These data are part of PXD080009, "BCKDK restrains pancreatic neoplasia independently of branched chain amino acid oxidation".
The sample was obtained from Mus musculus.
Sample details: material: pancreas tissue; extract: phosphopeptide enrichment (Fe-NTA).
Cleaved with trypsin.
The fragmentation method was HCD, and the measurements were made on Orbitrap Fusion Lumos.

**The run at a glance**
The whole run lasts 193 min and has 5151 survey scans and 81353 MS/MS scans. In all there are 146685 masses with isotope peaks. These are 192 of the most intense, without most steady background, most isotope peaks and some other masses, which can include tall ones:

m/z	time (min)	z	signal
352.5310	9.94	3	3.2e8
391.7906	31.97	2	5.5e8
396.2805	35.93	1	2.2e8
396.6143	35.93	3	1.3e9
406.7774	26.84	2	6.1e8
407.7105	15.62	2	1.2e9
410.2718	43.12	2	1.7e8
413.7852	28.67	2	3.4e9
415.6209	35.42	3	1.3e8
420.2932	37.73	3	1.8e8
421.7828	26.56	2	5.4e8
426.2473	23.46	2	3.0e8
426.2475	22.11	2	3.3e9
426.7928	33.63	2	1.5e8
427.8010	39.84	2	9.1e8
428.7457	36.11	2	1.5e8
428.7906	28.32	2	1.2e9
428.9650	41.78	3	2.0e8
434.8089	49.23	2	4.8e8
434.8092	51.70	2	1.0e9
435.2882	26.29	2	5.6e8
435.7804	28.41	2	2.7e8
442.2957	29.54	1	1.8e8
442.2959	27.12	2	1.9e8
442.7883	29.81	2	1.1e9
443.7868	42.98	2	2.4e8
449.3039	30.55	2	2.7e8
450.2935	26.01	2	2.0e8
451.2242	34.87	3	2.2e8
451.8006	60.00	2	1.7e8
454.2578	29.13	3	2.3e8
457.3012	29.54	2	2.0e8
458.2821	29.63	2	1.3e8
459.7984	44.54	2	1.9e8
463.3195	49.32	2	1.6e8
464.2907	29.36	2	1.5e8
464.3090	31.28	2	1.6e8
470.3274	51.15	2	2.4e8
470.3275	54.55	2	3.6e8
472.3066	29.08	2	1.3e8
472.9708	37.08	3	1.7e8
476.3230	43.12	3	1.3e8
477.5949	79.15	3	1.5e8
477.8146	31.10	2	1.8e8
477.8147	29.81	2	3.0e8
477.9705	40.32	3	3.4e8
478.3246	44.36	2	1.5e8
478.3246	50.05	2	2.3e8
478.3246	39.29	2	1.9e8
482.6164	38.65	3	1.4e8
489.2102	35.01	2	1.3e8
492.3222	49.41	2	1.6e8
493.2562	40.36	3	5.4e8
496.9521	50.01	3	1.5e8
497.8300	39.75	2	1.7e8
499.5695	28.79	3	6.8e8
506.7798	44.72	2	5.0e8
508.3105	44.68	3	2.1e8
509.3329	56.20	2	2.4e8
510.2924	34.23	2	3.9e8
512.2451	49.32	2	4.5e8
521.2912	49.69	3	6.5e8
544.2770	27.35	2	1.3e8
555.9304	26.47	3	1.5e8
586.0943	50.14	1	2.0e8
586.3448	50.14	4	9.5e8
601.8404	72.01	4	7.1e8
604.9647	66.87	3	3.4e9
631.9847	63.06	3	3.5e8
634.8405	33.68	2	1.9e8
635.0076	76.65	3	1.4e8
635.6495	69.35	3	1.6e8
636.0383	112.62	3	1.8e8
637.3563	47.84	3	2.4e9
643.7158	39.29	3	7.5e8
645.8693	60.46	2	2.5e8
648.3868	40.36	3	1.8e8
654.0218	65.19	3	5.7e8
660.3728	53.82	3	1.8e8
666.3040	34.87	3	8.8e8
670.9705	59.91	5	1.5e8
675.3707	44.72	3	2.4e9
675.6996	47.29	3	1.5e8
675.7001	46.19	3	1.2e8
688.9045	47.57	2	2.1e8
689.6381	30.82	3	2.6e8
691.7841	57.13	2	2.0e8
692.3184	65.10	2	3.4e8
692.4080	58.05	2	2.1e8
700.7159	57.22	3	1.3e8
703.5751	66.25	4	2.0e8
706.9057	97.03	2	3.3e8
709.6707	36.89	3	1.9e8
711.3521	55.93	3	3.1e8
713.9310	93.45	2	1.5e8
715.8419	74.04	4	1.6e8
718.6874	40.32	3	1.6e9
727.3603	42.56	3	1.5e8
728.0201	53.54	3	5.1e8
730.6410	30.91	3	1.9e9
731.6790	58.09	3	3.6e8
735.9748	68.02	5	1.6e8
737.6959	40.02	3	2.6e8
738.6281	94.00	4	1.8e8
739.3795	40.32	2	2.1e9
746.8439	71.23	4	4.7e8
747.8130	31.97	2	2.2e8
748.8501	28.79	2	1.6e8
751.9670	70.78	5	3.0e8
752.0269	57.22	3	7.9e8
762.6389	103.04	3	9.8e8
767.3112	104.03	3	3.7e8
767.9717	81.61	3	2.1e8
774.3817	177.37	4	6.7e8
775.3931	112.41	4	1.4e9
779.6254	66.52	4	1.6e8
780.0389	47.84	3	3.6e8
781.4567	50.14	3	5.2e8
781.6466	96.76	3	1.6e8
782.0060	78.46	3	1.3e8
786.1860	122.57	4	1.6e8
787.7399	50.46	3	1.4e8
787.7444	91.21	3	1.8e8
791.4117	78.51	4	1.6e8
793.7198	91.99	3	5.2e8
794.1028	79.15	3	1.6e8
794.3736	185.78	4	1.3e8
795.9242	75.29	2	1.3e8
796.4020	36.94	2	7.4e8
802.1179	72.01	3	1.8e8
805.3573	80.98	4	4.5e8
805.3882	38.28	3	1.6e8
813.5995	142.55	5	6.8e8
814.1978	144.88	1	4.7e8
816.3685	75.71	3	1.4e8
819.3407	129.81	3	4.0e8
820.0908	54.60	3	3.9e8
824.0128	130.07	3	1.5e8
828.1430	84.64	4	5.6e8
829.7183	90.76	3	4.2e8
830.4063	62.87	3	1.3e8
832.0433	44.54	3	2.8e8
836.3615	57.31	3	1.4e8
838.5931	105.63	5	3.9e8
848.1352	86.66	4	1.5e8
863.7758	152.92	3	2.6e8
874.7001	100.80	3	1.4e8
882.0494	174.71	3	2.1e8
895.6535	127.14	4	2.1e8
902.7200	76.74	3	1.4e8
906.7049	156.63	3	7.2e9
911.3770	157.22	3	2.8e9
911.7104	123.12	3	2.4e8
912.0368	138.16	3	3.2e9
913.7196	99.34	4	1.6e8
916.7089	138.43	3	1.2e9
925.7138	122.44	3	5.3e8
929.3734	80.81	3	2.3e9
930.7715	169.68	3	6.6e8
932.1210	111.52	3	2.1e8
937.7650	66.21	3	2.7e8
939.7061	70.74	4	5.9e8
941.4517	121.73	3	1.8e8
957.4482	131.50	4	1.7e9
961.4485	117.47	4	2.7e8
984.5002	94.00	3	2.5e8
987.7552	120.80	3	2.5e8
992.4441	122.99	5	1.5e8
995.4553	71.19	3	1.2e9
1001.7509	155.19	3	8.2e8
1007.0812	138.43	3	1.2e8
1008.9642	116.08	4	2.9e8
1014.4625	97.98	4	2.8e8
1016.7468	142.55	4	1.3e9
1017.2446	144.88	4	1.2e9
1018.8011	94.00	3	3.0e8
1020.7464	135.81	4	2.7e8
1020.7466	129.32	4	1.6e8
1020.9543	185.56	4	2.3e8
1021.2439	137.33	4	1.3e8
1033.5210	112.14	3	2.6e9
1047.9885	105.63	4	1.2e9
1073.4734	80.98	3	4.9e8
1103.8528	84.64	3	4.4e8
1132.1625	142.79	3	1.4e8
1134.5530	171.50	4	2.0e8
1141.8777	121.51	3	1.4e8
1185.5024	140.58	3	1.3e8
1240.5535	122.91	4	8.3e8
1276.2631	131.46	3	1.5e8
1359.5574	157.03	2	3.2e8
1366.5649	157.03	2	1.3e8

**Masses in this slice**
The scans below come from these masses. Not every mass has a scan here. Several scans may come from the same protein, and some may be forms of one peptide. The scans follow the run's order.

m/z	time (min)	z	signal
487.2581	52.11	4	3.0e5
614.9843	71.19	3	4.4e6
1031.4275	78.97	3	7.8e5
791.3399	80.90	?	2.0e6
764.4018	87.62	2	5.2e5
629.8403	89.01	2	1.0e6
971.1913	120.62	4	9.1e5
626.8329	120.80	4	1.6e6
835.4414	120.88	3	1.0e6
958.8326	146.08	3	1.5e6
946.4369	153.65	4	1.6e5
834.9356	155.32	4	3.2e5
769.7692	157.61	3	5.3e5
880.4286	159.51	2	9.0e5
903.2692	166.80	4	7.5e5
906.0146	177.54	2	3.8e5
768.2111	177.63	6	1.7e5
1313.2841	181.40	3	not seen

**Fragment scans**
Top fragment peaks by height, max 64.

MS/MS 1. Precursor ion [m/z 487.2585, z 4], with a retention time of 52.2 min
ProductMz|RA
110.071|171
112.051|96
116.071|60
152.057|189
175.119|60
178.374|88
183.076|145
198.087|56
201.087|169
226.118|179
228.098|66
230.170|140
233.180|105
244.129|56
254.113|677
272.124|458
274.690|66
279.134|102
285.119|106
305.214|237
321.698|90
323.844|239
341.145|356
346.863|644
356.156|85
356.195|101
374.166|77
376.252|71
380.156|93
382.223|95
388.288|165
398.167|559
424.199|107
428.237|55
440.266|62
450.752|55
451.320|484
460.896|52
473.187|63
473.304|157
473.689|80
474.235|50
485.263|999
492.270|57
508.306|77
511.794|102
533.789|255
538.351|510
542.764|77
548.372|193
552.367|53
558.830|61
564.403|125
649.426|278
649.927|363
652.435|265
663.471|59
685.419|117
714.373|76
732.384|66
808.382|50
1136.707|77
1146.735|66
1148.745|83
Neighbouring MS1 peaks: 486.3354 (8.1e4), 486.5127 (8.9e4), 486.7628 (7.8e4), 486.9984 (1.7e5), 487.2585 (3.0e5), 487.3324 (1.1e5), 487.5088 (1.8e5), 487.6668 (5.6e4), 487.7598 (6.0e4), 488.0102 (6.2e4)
Call: (+304.21)-SSQRHS(+79.97)PPFSK(+304.21) - 0.98
Protein: B-cell linker protein (Blnk, Q9QUN3)
Fragment annotation:
Imm-H 110.071
whole tag 305.214
b(4)++ 382.223
y(5)++ 440.266
b(5)++ 450.752
y(1)+ 451.320
b(6)-H3PO4++ 485.263
b(7)-H3PO4++ 533.789
y(2)+ 538.351
y(3)+ 685.419

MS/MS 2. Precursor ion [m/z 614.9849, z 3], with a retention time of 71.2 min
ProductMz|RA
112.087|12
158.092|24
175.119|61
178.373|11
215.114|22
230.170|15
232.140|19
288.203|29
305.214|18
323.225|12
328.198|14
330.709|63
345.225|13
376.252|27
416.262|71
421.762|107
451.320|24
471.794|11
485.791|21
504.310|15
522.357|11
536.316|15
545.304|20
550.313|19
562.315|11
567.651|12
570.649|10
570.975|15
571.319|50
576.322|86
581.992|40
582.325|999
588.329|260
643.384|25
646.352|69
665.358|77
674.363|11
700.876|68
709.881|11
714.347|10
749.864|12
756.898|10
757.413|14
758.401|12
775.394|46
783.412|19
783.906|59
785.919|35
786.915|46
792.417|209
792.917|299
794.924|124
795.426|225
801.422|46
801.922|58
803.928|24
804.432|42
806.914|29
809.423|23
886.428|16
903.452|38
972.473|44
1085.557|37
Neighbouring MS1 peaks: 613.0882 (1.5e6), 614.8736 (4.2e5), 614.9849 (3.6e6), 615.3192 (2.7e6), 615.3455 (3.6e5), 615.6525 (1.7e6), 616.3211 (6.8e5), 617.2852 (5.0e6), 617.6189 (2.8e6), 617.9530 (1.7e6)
Call: (+304.21)-AQRLS(+79.97)QETEALGR - 0.99
Protein: Nucleobindin-1 (Nucb1, Q02819)
Fragment annotation:
Imm-R-NH3 112.087
y(1)-NH3+ 158.092
y(1)+ 175.119
y(2)-NH3+ 215.114
y(2)+ 232.140
whole tag 305.214
y(3)-NH3+ 328.198
b(3)++ 330.709
y(3)+ 345.225
b(1)+ 376.252
y(4)+ 416.262
b(5)-H3PO4++ 421.762
b(6)-H3PO4++ 485.791
b(2)+ 504.310
y(5)+ 545.304
b(7)-H3PO4++ 550.313
prec-H3PO4+++ 582.325
b(3)-NH3+ 643.384
y(6)+ 646.352
b(9)-H3PO4++ 665.358
b(10)-H3PO4++ 700.876
b(9)++ 714.347
b(10)++ 749.864
b(11)-H3PO4++ 757.413
y(7)+ 775.394
y(8)-NH3+ 886.428
y(8)+ 903.452
y(9)-H3PO4+ 972.473
y(10)-H3PO4+ 1085.557

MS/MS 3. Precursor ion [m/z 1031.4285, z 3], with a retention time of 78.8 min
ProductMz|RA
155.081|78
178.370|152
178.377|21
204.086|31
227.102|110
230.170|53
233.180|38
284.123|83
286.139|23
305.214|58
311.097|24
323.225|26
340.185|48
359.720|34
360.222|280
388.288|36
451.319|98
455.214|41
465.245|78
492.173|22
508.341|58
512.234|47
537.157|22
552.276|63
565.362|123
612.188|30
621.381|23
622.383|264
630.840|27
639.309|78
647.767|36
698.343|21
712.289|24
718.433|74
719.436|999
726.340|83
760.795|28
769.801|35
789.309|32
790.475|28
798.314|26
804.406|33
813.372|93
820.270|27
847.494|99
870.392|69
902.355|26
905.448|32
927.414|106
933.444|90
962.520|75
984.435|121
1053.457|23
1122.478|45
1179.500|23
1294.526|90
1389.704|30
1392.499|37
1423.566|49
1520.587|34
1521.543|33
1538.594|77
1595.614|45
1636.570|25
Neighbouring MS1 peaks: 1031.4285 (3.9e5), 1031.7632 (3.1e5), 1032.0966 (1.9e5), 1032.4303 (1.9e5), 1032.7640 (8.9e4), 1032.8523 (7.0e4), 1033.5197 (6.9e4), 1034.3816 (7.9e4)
Call: (+304.21)-C(+57.02)SSSSGGGS(+79.97)S(+79.97)GDEDGPELDGAPGGGK(+304.21) - 0.99
Protein: Protein RCC2 (Rcc2, Q8BK67)
Fragment annotation:
GP internal 155.081
PE internal 227.102
GPE internal 284.123
LDG internal 286.139
whole tag 305.214
PEL internal 340.185
y(5)++ 360.222
y(1)+ 451.319
PELD internal 455.214
b(1)+ 465.245
y(2)+ 508.341
PELDG internal 512.234
b(2)+ 552.276
y(3)+ 565.362
y(4)+ 622.383
b(3)+ 639.309
a(4)+ 698.343
y(5)+ 719.436
b(4)+ 726.340
y(6)+ 790.475
b(5)+ 813.372
y(7)+ 847.494
b(6)+ 870.392
b(7)+ 927.414
y(8)+ 962.520
b(8)+ 984.435
b(9)-H3PO4+ 1053.457
b(12)-H3PO4+ 1392.499
b(13)-H3PO4+ 1521.543
b(14)-H3PO4+ 1636.570

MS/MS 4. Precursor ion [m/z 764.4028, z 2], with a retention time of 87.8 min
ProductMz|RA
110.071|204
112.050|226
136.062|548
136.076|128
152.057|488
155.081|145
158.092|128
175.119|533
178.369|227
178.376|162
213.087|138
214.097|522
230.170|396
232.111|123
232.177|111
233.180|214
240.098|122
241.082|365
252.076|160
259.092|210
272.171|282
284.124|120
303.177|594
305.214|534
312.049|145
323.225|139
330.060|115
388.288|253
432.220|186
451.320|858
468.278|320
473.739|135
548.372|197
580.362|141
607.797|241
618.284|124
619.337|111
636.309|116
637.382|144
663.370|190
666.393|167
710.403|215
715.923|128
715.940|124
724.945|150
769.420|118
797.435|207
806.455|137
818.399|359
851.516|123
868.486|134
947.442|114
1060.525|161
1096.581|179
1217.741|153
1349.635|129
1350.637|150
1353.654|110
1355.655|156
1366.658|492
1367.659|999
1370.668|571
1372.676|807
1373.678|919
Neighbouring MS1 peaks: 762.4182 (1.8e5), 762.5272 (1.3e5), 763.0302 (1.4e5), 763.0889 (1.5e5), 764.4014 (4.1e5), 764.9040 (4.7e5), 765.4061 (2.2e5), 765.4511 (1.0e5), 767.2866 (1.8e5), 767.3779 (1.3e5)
Call: (+304.21)-YLESLGEEQR - 0.99
Protein: Nucleobindin-1 (Nucb1, Q02819)
Fragment annotation:
Imm-Y 136.076
y(1)-NH3+ 158.092
y(1)+ 175.119
y(2)+ 303.177
whole tag 305.214
y(3)+ 432.220
b(1)+ 468.278
y(5)+ 618.284
b(3)+ 710.403
b(4)+ 797.435
y(7)+ 818.399
y(8)+ 947.442
y(9)+ 1060.525
b(7)+ 1096.581

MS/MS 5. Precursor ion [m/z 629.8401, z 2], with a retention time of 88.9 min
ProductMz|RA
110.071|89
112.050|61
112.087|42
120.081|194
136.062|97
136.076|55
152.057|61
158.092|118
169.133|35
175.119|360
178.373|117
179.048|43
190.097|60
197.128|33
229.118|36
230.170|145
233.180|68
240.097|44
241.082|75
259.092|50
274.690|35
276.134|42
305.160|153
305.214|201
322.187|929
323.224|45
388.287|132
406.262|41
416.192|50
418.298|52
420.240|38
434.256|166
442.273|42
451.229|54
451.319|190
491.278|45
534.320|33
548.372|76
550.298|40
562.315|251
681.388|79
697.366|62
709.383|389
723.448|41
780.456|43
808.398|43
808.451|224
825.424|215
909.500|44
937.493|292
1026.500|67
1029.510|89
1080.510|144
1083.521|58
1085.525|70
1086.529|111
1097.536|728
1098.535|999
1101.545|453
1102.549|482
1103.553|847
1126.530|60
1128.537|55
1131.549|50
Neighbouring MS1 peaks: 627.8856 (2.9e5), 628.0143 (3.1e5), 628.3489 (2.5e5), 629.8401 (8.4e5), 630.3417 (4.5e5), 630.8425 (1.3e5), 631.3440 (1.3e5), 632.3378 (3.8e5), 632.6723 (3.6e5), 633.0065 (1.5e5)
Call: (+304.21)-EQFVEFR - 0.99
Protein: Calumenin (Calu, O35887)
Fragment annotation:
Imm-R-NH3 112.087
Imm-F 120.081
y(1)-NH3+ 158.092
y(1)+ 175.119
y(2)-NH3+ 305.160
whole tag 305.214
y(2)+ 322.187
a(1)+ 406.262
b(1)+ 434.256
y(3)+ 451.229
a(2)+ 534.320
y(4)+ 550.298
b(2)+ 562.315
a(3)+ 681.388
y(5)+ 697.366
b(3)+ 709.383
a(4)+ 780.456
y(6)-NH3+ 808.398
b(4)+ 808.451
y(6)+ 825.424
a(5)+ 909.500
b(5)+ 937.493

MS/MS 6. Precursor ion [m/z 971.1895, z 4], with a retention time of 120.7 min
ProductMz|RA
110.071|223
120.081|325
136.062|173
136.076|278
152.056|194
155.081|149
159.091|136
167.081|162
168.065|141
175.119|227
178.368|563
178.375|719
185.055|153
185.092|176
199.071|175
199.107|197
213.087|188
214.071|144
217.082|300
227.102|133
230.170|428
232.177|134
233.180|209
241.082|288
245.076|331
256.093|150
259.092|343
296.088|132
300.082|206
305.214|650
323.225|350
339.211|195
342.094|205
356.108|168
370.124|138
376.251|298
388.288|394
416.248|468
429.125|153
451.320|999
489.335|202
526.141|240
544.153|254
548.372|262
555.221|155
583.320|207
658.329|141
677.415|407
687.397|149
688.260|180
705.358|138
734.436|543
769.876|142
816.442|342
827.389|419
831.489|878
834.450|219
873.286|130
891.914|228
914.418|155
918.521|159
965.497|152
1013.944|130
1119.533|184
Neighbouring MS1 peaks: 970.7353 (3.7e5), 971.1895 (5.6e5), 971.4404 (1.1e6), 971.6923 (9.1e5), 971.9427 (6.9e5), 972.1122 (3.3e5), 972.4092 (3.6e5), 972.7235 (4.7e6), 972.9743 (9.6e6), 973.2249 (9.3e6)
Call: (+304.21)-ALS(+79.97)EEMGDTLEEGSASPTSPDC(+57.02)SLDSPGPEK(+304.21) - 0.85 / something else - 0.15
Protein: SAM and SH3 domain-containing protein 3 (Sash3, Q8K352)
Fragment annotation:
whole tag 305.214
y(3)++ 339.211
b(1)+ 376.251
y(5)++ 416.248
y(1)+ 451.320
b(2)+ 489.335
y(3)+ 677.415
b(4)-H3PO4+ 687.397
PDC(+57.02)SLD internal 688.260
y(4)+ 734.436
b(5)-H3PO4+ 816.442
y(5)+ 831.489
b(5)+ 914.418
y(6)+ 918.521
b(8)-H3PO4+ 1119.533

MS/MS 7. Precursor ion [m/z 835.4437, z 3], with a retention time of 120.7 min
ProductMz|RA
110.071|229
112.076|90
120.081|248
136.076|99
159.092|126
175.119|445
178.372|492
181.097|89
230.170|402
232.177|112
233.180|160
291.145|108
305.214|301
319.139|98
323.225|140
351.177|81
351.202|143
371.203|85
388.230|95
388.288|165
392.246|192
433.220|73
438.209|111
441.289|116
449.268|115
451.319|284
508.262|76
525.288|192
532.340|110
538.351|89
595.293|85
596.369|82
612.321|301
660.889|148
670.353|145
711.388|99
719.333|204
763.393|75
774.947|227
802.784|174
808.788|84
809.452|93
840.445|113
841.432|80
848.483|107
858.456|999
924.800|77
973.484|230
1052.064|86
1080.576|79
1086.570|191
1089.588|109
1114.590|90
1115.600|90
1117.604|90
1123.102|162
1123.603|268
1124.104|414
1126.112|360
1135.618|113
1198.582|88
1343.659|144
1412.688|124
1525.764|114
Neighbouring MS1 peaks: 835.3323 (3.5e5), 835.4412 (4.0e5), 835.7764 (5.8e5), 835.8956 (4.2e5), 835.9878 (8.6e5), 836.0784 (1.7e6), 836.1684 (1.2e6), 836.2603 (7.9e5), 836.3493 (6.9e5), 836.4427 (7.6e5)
Call: (+304.21)-SGK(+304.21)LS(+79.97)QELDFVSHNVR - 0.99
Protein: Nucleobindin-1 (Nucb1, Q02819)
Fragment annotation:
Imm-H 110.071
Imm-F 120.081
y(1)+ 175.119
whole tag 305.214
HNV internal 351.177
y(3)-NH3+ 371.203
y(3)+ 388.230
b(1)+ 392.246
VSHN internal 438.209
b(3)++ 441.289
b(2)+ 449.268
y(4)-NH3+ 508.262
y(4)+ 525.288
b(5)-H3PO4++ 532.340
y(5)-NH3+ 595.293
b(6)-H3PO4++ 596.369
y(5)+ 612.321
b(7)-H3PO4++ 660.889
y(6)+ 711.388
y(13)-H3PO4++ 763.393
b(9)-H3PO4++ 774.947
prec-H3PO4+++ 802.784
y(7)-H2O+ 840.445
y(7)-NH3+ 841.432
b(10)-H3PO4++ 848.483
y(7)+ 858.456
y(8)+ 973.484
y(9)+ 1086.570
y(10)-NH3+ 1198.582
y(11)+ 1343.659
y(12)-H3PO4+ 1412.688
y(13)-H3PO4+ 1525.764

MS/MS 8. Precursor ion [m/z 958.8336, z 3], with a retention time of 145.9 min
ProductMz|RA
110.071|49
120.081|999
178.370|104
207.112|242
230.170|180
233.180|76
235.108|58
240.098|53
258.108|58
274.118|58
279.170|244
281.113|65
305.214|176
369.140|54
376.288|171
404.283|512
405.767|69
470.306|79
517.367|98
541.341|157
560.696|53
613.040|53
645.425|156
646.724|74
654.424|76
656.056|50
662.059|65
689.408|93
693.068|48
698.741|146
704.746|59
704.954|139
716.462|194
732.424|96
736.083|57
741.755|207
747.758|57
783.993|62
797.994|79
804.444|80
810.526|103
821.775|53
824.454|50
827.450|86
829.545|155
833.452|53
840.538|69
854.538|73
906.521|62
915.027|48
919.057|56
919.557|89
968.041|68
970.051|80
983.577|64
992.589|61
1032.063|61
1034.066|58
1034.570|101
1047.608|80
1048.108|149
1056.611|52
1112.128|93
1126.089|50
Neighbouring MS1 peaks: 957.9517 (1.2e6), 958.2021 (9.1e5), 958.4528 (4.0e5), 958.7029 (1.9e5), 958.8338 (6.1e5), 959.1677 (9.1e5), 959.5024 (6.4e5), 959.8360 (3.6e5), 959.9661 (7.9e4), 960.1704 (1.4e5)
Call: (+304.21)-VHIRPK(+304.21)S(+79.97)WIEEQEMGSFL - 0.75 / something else - 0.25
Protein: Cytosol aminopeptidase (Lap3, Q9CPY7), if the peptide is right
Fragment annotation:
Imm-H 110.071
Imm-F 120.081
SF-CO internal 207.112
SF internal 235.108
EQ-H2O internal 240.098
EQ internal 258.108
y(2)+ 279.170
whole tag 305.214
a(1)+ 376.288
b(1)+ 404.283
b(4)++ 405.767
b(2)+ 541.341
b(3)+ 654.424
b(7)-H3PO4++ 704.954
b(8)-H3PO4++ 797.994
b(4)+ 810.526
b(9)-H3PO4++ 854.538
b(10)-H3PO4++ 919.057
b(10)-H3PO4++ isotope 919.557
b(10)++ 968.041
b(11)-H3PO4++ 983.577
b(12)-H3PO4++ 1047.608
b(12)-H3PO4++ isotope 1048.108
b(13)-H3PO4++ 1112.128

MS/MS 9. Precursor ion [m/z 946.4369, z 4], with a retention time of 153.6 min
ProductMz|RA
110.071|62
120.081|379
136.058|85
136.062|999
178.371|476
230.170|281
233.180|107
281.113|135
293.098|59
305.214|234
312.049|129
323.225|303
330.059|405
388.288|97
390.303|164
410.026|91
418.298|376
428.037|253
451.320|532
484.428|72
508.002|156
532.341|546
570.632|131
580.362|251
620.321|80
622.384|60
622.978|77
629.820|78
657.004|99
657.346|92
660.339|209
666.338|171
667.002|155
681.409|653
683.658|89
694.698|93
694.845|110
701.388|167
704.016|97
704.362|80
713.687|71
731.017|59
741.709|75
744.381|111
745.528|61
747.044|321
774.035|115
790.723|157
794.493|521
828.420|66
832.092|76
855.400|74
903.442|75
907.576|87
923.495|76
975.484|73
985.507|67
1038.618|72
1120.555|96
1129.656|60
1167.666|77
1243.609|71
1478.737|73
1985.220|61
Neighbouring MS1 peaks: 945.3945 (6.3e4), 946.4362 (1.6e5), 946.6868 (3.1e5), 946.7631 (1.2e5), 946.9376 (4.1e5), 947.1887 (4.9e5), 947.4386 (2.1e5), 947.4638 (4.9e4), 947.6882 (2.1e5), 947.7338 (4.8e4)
Call: no reliable match

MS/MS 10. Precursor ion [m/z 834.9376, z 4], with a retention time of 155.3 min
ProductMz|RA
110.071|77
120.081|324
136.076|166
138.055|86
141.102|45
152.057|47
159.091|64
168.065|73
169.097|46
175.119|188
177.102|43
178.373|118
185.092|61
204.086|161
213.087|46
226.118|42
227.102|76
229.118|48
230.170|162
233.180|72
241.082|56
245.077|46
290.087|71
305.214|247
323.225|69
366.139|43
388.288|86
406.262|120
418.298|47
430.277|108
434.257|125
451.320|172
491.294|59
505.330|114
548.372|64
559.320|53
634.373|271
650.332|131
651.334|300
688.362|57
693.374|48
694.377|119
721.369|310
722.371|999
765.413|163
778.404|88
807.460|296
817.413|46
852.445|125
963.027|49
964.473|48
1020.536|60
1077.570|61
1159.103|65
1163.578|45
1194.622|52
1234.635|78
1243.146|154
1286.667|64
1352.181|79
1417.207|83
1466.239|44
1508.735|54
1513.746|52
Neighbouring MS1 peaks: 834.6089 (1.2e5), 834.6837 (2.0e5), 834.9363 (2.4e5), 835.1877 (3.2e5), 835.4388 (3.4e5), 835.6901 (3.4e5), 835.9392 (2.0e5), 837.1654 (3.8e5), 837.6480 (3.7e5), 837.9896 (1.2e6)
Call: (+304.21)-TVEMSPAYTEEELK(+304.21)RFEEELAAR - 0.99
Protein: Nucleobindin-1 (Nucb1, Q02819)
Fragment annotation:
Imm-F 120.081
Imm-Y 136.076
y(1)+ 175.119
whole tag 305.214
b(1)+ 406.262
y(4)+ 430.277
b(2)+ 505.330
y(5)+ 559.320
b(3)+ 634.373
y(6)+ 688.362
b(4)+ 765.413
b(5)+ 852.445
y(8)+ 964.473
b(7)+ 1020.536
y(15)++ 1077.570
y(16)++ 1159.103
y(17)++ 1194.622
y(18)-NH3++ 1234.635
y(18)++ 1243.146
y(19)++ 1286.667
y(20)++ 1352.181
y(22)++ 1466.239

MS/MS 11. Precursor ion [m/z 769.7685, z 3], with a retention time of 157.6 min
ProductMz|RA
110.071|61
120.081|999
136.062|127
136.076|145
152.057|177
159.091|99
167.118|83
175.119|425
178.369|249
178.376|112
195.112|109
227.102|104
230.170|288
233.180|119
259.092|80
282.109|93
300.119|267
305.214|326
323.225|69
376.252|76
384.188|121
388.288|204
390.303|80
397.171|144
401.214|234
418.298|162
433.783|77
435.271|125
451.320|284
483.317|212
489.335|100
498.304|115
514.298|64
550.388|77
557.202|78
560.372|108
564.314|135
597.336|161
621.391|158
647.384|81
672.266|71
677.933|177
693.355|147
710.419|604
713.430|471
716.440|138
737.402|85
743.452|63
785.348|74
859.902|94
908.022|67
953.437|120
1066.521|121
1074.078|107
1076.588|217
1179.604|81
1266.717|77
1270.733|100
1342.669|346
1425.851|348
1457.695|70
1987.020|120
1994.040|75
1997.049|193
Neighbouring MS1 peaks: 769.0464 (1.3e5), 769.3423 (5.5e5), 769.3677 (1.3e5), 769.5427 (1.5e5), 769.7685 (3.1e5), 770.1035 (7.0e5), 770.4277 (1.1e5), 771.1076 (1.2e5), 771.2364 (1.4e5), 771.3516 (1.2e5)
Call: (+304.21)-IK(+304.21)DYLLMEEEFIR - 0.99
Protein: 26S proteasome regulatory subunit 4 (Psmc1, P62192)
Fragment annotation:
Imm-F 120.081
Imm-Y 136.076
y(1)+ 175.119
whole tag 305.214
a(1)+ 390.303
b(1)+ 418.298
y(3)+ 435.271
b(3)++ 483.317
y(4)+ 564.314
b(5)++ 621.391
b(6)++ 677.933
y(5)+ 693.355
b(7)++ 743.452
y(7)+ 953.437
y(8)+ 1066.521
y(9)+ 1179.604
y(10)+ 1342.669
y(11)+ 1457.695

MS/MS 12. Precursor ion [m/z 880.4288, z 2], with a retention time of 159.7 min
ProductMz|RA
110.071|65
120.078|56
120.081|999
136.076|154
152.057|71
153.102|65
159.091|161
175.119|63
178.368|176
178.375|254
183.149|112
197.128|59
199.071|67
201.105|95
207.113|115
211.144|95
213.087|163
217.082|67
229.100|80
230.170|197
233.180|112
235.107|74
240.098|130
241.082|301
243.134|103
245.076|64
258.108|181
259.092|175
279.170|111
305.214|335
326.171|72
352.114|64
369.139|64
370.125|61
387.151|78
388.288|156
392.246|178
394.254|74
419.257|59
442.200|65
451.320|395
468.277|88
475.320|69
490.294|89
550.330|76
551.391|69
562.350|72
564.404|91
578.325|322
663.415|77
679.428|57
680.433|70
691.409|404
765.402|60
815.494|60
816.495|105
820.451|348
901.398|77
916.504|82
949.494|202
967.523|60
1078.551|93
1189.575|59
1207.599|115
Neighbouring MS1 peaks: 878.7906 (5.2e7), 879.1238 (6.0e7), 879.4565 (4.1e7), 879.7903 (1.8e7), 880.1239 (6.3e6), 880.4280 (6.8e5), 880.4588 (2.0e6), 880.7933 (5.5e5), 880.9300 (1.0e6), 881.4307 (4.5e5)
Call: (+304.21)-SWIEEQEMGSFL - 0.99
Protein: Cytosol aminopeptidase (Lap3, Q9CPY7)
Fragment annotation:
Imm-F 120.081
Imm-W 159.091
y(2)+ 279.170
whole tag 305.214
EEQ-H2O internal 369.139
EEQ internal 387.151
b(1)+ 392.246
a(2)+ 550.330
b(2)+ 578.325
a(3)+ 663.415
b(3)+ 691.409
b(4)+ 820.451
b(5)+ 949.494
b(7)-NH3+ 1189.575

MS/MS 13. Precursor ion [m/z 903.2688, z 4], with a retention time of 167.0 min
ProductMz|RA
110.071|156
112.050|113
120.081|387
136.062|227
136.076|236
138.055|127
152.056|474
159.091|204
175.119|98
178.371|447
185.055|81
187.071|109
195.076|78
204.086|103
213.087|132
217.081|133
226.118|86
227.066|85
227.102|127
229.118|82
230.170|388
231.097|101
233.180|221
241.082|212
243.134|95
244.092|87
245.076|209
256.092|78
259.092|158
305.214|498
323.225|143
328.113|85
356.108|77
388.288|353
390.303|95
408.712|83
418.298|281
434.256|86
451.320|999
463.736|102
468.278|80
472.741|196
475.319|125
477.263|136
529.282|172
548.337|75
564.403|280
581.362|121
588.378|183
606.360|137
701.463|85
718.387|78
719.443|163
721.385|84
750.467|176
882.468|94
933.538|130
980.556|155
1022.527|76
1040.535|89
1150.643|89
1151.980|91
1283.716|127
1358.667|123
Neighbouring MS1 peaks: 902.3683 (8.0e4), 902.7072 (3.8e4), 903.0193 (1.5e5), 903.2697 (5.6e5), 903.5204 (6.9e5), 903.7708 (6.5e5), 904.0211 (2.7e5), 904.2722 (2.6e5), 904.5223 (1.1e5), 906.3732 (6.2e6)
Call: (+304.21)-LGMIVDK(+304.21)IDADK(+304.21)DGFVTEGELK(+304.21) - 0.90
Protein: a variant or close relative of Calumenin (Calu, O35887)
Fragment annotation:
Imm-F 120.081
whole tag 305.214
a(1)+ 390.303
b(1)+ 418.298
y(1)+ 451.320
b(2)+ 475.319
y(2)+ 564.403
b(3)+ 606.360
b(4)+ 719.443
y(4)+ 750.467
b(6)+ 933.538
y(6)+ 980.556
y(9)+ 1283.716

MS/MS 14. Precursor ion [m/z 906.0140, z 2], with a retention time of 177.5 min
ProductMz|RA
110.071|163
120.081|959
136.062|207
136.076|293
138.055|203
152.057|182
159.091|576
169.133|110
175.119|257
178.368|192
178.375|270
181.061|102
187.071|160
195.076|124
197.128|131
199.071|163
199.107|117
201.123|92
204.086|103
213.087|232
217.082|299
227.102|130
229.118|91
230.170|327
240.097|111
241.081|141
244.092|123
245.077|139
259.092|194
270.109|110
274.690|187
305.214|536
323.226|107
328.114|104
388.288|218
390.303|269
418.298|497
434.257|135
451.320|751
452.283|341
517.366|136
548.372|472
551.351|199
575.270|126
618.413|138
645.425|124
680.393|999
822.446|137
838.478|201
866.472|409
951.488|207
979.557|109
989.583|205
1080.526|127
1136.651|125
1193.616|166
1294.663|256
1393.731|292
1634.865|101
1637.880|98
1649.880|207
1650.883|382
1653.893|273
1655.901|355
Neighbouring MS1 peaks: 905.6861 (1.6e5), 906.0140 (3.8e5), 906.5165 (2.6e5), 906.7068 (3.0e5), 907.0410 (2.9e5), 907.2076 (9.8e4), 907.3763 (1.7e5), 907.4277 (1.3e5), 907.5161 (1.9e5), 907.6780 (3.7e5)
Call: (+304.21)-LVTLEEFLASTQR - 0.99
Protein: Nucleobindin-1 (Nucb1, Q02819)
Fragment annotation:
Imm-F 120.081
y(1)+ 175.119
whole tag 305.214
a(1)+ 390.303
b(1)+ 418.298
b(2)+ 517.366
b(3)+ 618.413
y(7)+ 822.446
y(8)+ 951.488
b(6)+ 989.583
y(9)+ 1080.526
b(7)+ 1136.651
y(10)+ 1193.616
y(11)+ 1294.663
y(12)+ 1393.731

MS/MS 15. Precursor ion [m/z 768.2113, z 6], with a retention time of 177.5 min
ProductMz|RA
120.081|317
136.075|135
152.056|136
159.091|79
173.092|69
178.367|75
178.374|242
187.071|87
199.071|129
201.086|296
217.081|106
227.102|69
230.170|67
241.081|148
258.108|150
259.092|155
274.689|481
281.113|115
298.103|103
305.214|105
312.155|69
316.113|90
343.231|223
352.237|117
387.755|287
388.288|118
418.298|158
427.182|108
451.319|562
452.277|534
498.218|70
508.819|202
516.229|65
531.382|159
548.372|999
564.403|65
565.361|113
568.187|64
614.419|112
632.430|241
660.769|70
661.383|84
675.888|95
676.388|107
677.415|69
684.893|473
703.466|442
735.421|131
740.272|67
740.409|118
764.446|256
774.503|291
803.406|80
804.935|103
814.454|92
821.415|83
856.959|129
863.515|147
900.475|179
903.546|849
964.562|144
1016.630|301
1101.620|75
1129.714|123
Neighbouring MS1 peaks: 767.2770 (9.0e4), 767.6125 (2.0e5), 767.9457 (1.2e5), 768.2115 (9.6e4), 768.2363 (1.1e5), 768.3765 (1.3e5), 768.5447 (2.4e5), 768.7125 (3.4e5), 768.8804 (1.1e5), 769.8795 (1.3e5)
Call: (+304.21)-LLTAAELLLDYDTGS(+79.97)EEAEEGAESSQEPVAHTVSEPK(+304.21) - 0.40 / (+304.21)-LLTAAELLLDY(+79.97)DTGSEEAEEGAESSQEPVAHTVSEPK(+304.21) - 0.30 / (+304.21)-LLTAAELLLDYDT(+79.97)GSEEAEEGAESSQEPVAHTVSEPK(+304.21) - 0.20 / (+304.21)-LLTAAELLLDYDTGSEEAEEGAES(+79.97)SQEPVAHTVSEPK(+304.21) - 0.05
The site of the modification is ambiguous.
Protein: SAM and SH3 domain-containing protein 3 (Sash3, Q8K352)
Fragment annotation under the best match:
Imm-Y 136.075
TA internal 173.092
EG internal 187.071
DT-H2O internal 199.071
AE internal 201.086
DT internal 217.081
EP internal 227.102
EE-H2O internal 241.081
QE internal 258.108
EE internal 259.092
y(2)++ 274.689
EEG-H2O internal 298.103
whole tag 305.214
EEG internal 316.113
b(1)+ 418.298
y(1)+ 451.319
b(2)+ 531.382
y(2)+ 548.372
b(3)-H2O+ 614.419
b(3)+ 632.430
y(10)-H2O++ 675.888
y(10)-H2O++ isotope 676.388
y(3)+ 677.415
y(10)++ 684.893
b(4)+ 703.466
y(11)-H2O++ 740.409
y(4)+ 764.446
b(5)+ 774.503
y(12)-NH3++ 804.935
y(13)++ 856.959
y(5)+ 863.515
y(14)++ 900.475
b(6)+ 903.546
y(6)+ 964.562
b(7)+ 1016.630
y(7)+ 1101.620
b(8)+ 1129.714

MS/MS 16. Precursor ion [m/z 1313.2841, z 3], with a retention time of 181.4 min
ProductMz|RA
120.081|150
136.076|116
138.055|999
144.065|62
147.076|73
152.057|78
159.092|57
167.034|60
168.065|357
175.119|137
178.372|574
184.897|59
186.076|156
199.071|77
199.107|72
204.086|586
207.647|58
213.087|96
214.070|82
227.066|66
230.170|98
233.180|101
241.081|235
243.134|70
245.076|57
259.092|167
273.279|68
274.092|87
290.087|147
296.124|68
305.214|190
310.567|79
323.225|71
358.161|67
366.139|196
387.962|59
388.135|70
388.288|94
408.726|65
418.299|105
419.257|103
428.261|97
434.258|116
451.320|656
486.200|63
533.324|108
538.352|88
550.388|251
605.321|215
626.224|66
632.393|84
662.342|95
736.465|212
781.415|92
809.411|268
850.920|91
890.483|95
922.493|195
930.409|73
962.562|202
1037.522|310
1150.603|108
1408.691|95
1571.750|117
Call: (+304.21)-NADGFIDLEEYIGDMYSHDGNADEPEWVK(+304.21) - 0.99
Protein: Calumenin (Calu, O35887)
Fragment annotation:
Imm-F 120.081
Imm-Y 136.076
Imm-W 159.092
whole tag 305.214
DLE internal 358.161
b(1)+ 419.257
y(1)+ 451.320
y(2)+ 550.388
b(3)+ 605.321
b(4)+ 662.342
y(3)+ 736.465
a(5)+ 781.415
b(5)+ 809.411
y(12)++ 850.920
b(6)+ 922.493
y(5)+ 962.562
b(7)+ 1037.522
b(8)+ 1150.603
b(10)+ 1408.691
b(11)+ 1571.750

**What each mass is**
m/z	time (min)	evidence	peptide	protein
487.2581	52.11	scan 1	(+304.21)-SSQRHS(+79.97)PPFSK(+304.21)	Blnk
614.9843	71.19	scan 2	(+304.21)-AQRLS(+79.97)QETEALGR	Nucb1
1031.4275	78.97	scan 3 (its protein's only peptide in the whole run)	(+304.21)-C(+57.02)SSSSGGGS(+79.97)S(+79.97)GDEDGPELDGAPGGGK(+304.21)	Rcc2 (rests on one peptide)
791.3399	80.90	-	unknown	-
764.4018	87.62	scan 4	(+304.21)-YLESLGEEQR	Nucb1
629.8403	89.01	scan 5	(+304.21)-EQFVEFR	Calu
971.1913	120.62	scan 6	(+304.21)-ALS(+79.97)EEMGDTLEEGSASPTSPDC(+57.02)SLDSPGPEK(+304.21)	Sash3
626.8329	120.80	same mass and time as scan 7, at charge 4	(+304.21)-SGK(+304.21)LS(+79.97)QELDFVSHNVR	Nucb1
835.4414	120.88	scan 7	(+304.21)-SGK(+304.21)LS(+79.97)QELDFVSHNVR	Nucb1
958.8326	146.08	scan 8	(+304.21)-VHIRPK(+304.21)S(+79.97)WIEEQEMGSFL (uncertain)	Lap3, if the peptide is right
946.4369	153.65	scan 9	unknown	-
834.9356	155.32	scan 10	(+304.21)-TVEMSPAYTEEELK(+304.21)RFEEELAAR	Nucb1
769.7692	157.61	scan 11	(+304.21)-IK(+304.21)DYLLMEEEFIR	Psmc1
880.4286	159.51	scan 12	(+304.21)-SWIEEQEMGSFL	Lap3
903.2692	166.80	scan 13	(+304.21)-LGMIVDK(+304.21)IDADK(+304.21)DGFVTEGELK(+304.21)	a variant or close relative of Calu
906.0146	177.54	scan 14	(+304.21)-LVTLEEFLASTQR	Nucb1
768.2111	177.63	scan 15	(+304.21)-LLTAAELLLDYDTGS(+79.97)EEAEEGAESSQEPVAHTVSEPK(+304.21) (site uncertain)	Sash3
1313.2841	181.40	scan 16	(+304.21)-NADGFIDLEEYIGDMYSHDGNADEPEWVK(+304.21)	Calu

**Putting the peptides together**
- Scans 2, 4, 7, 10 and 14: 5 peptides of Nucleobindin-1 (Nucb1, Q02819). These scans cover residues 81-96, 189-198, 310-322, 334-356 and 364-376 of its 459 residues.
- Scans 5, 13 and 16: 3 peptides of Calumenin (Calu, O35887) or of its close relatives.
- Scans 6 and 15: 2 peptides of SAM and SH3 domain-containing protein 3 (Sash3, Q8K352). These scans cover residues 95-125 and 306-342 of its 380 residues.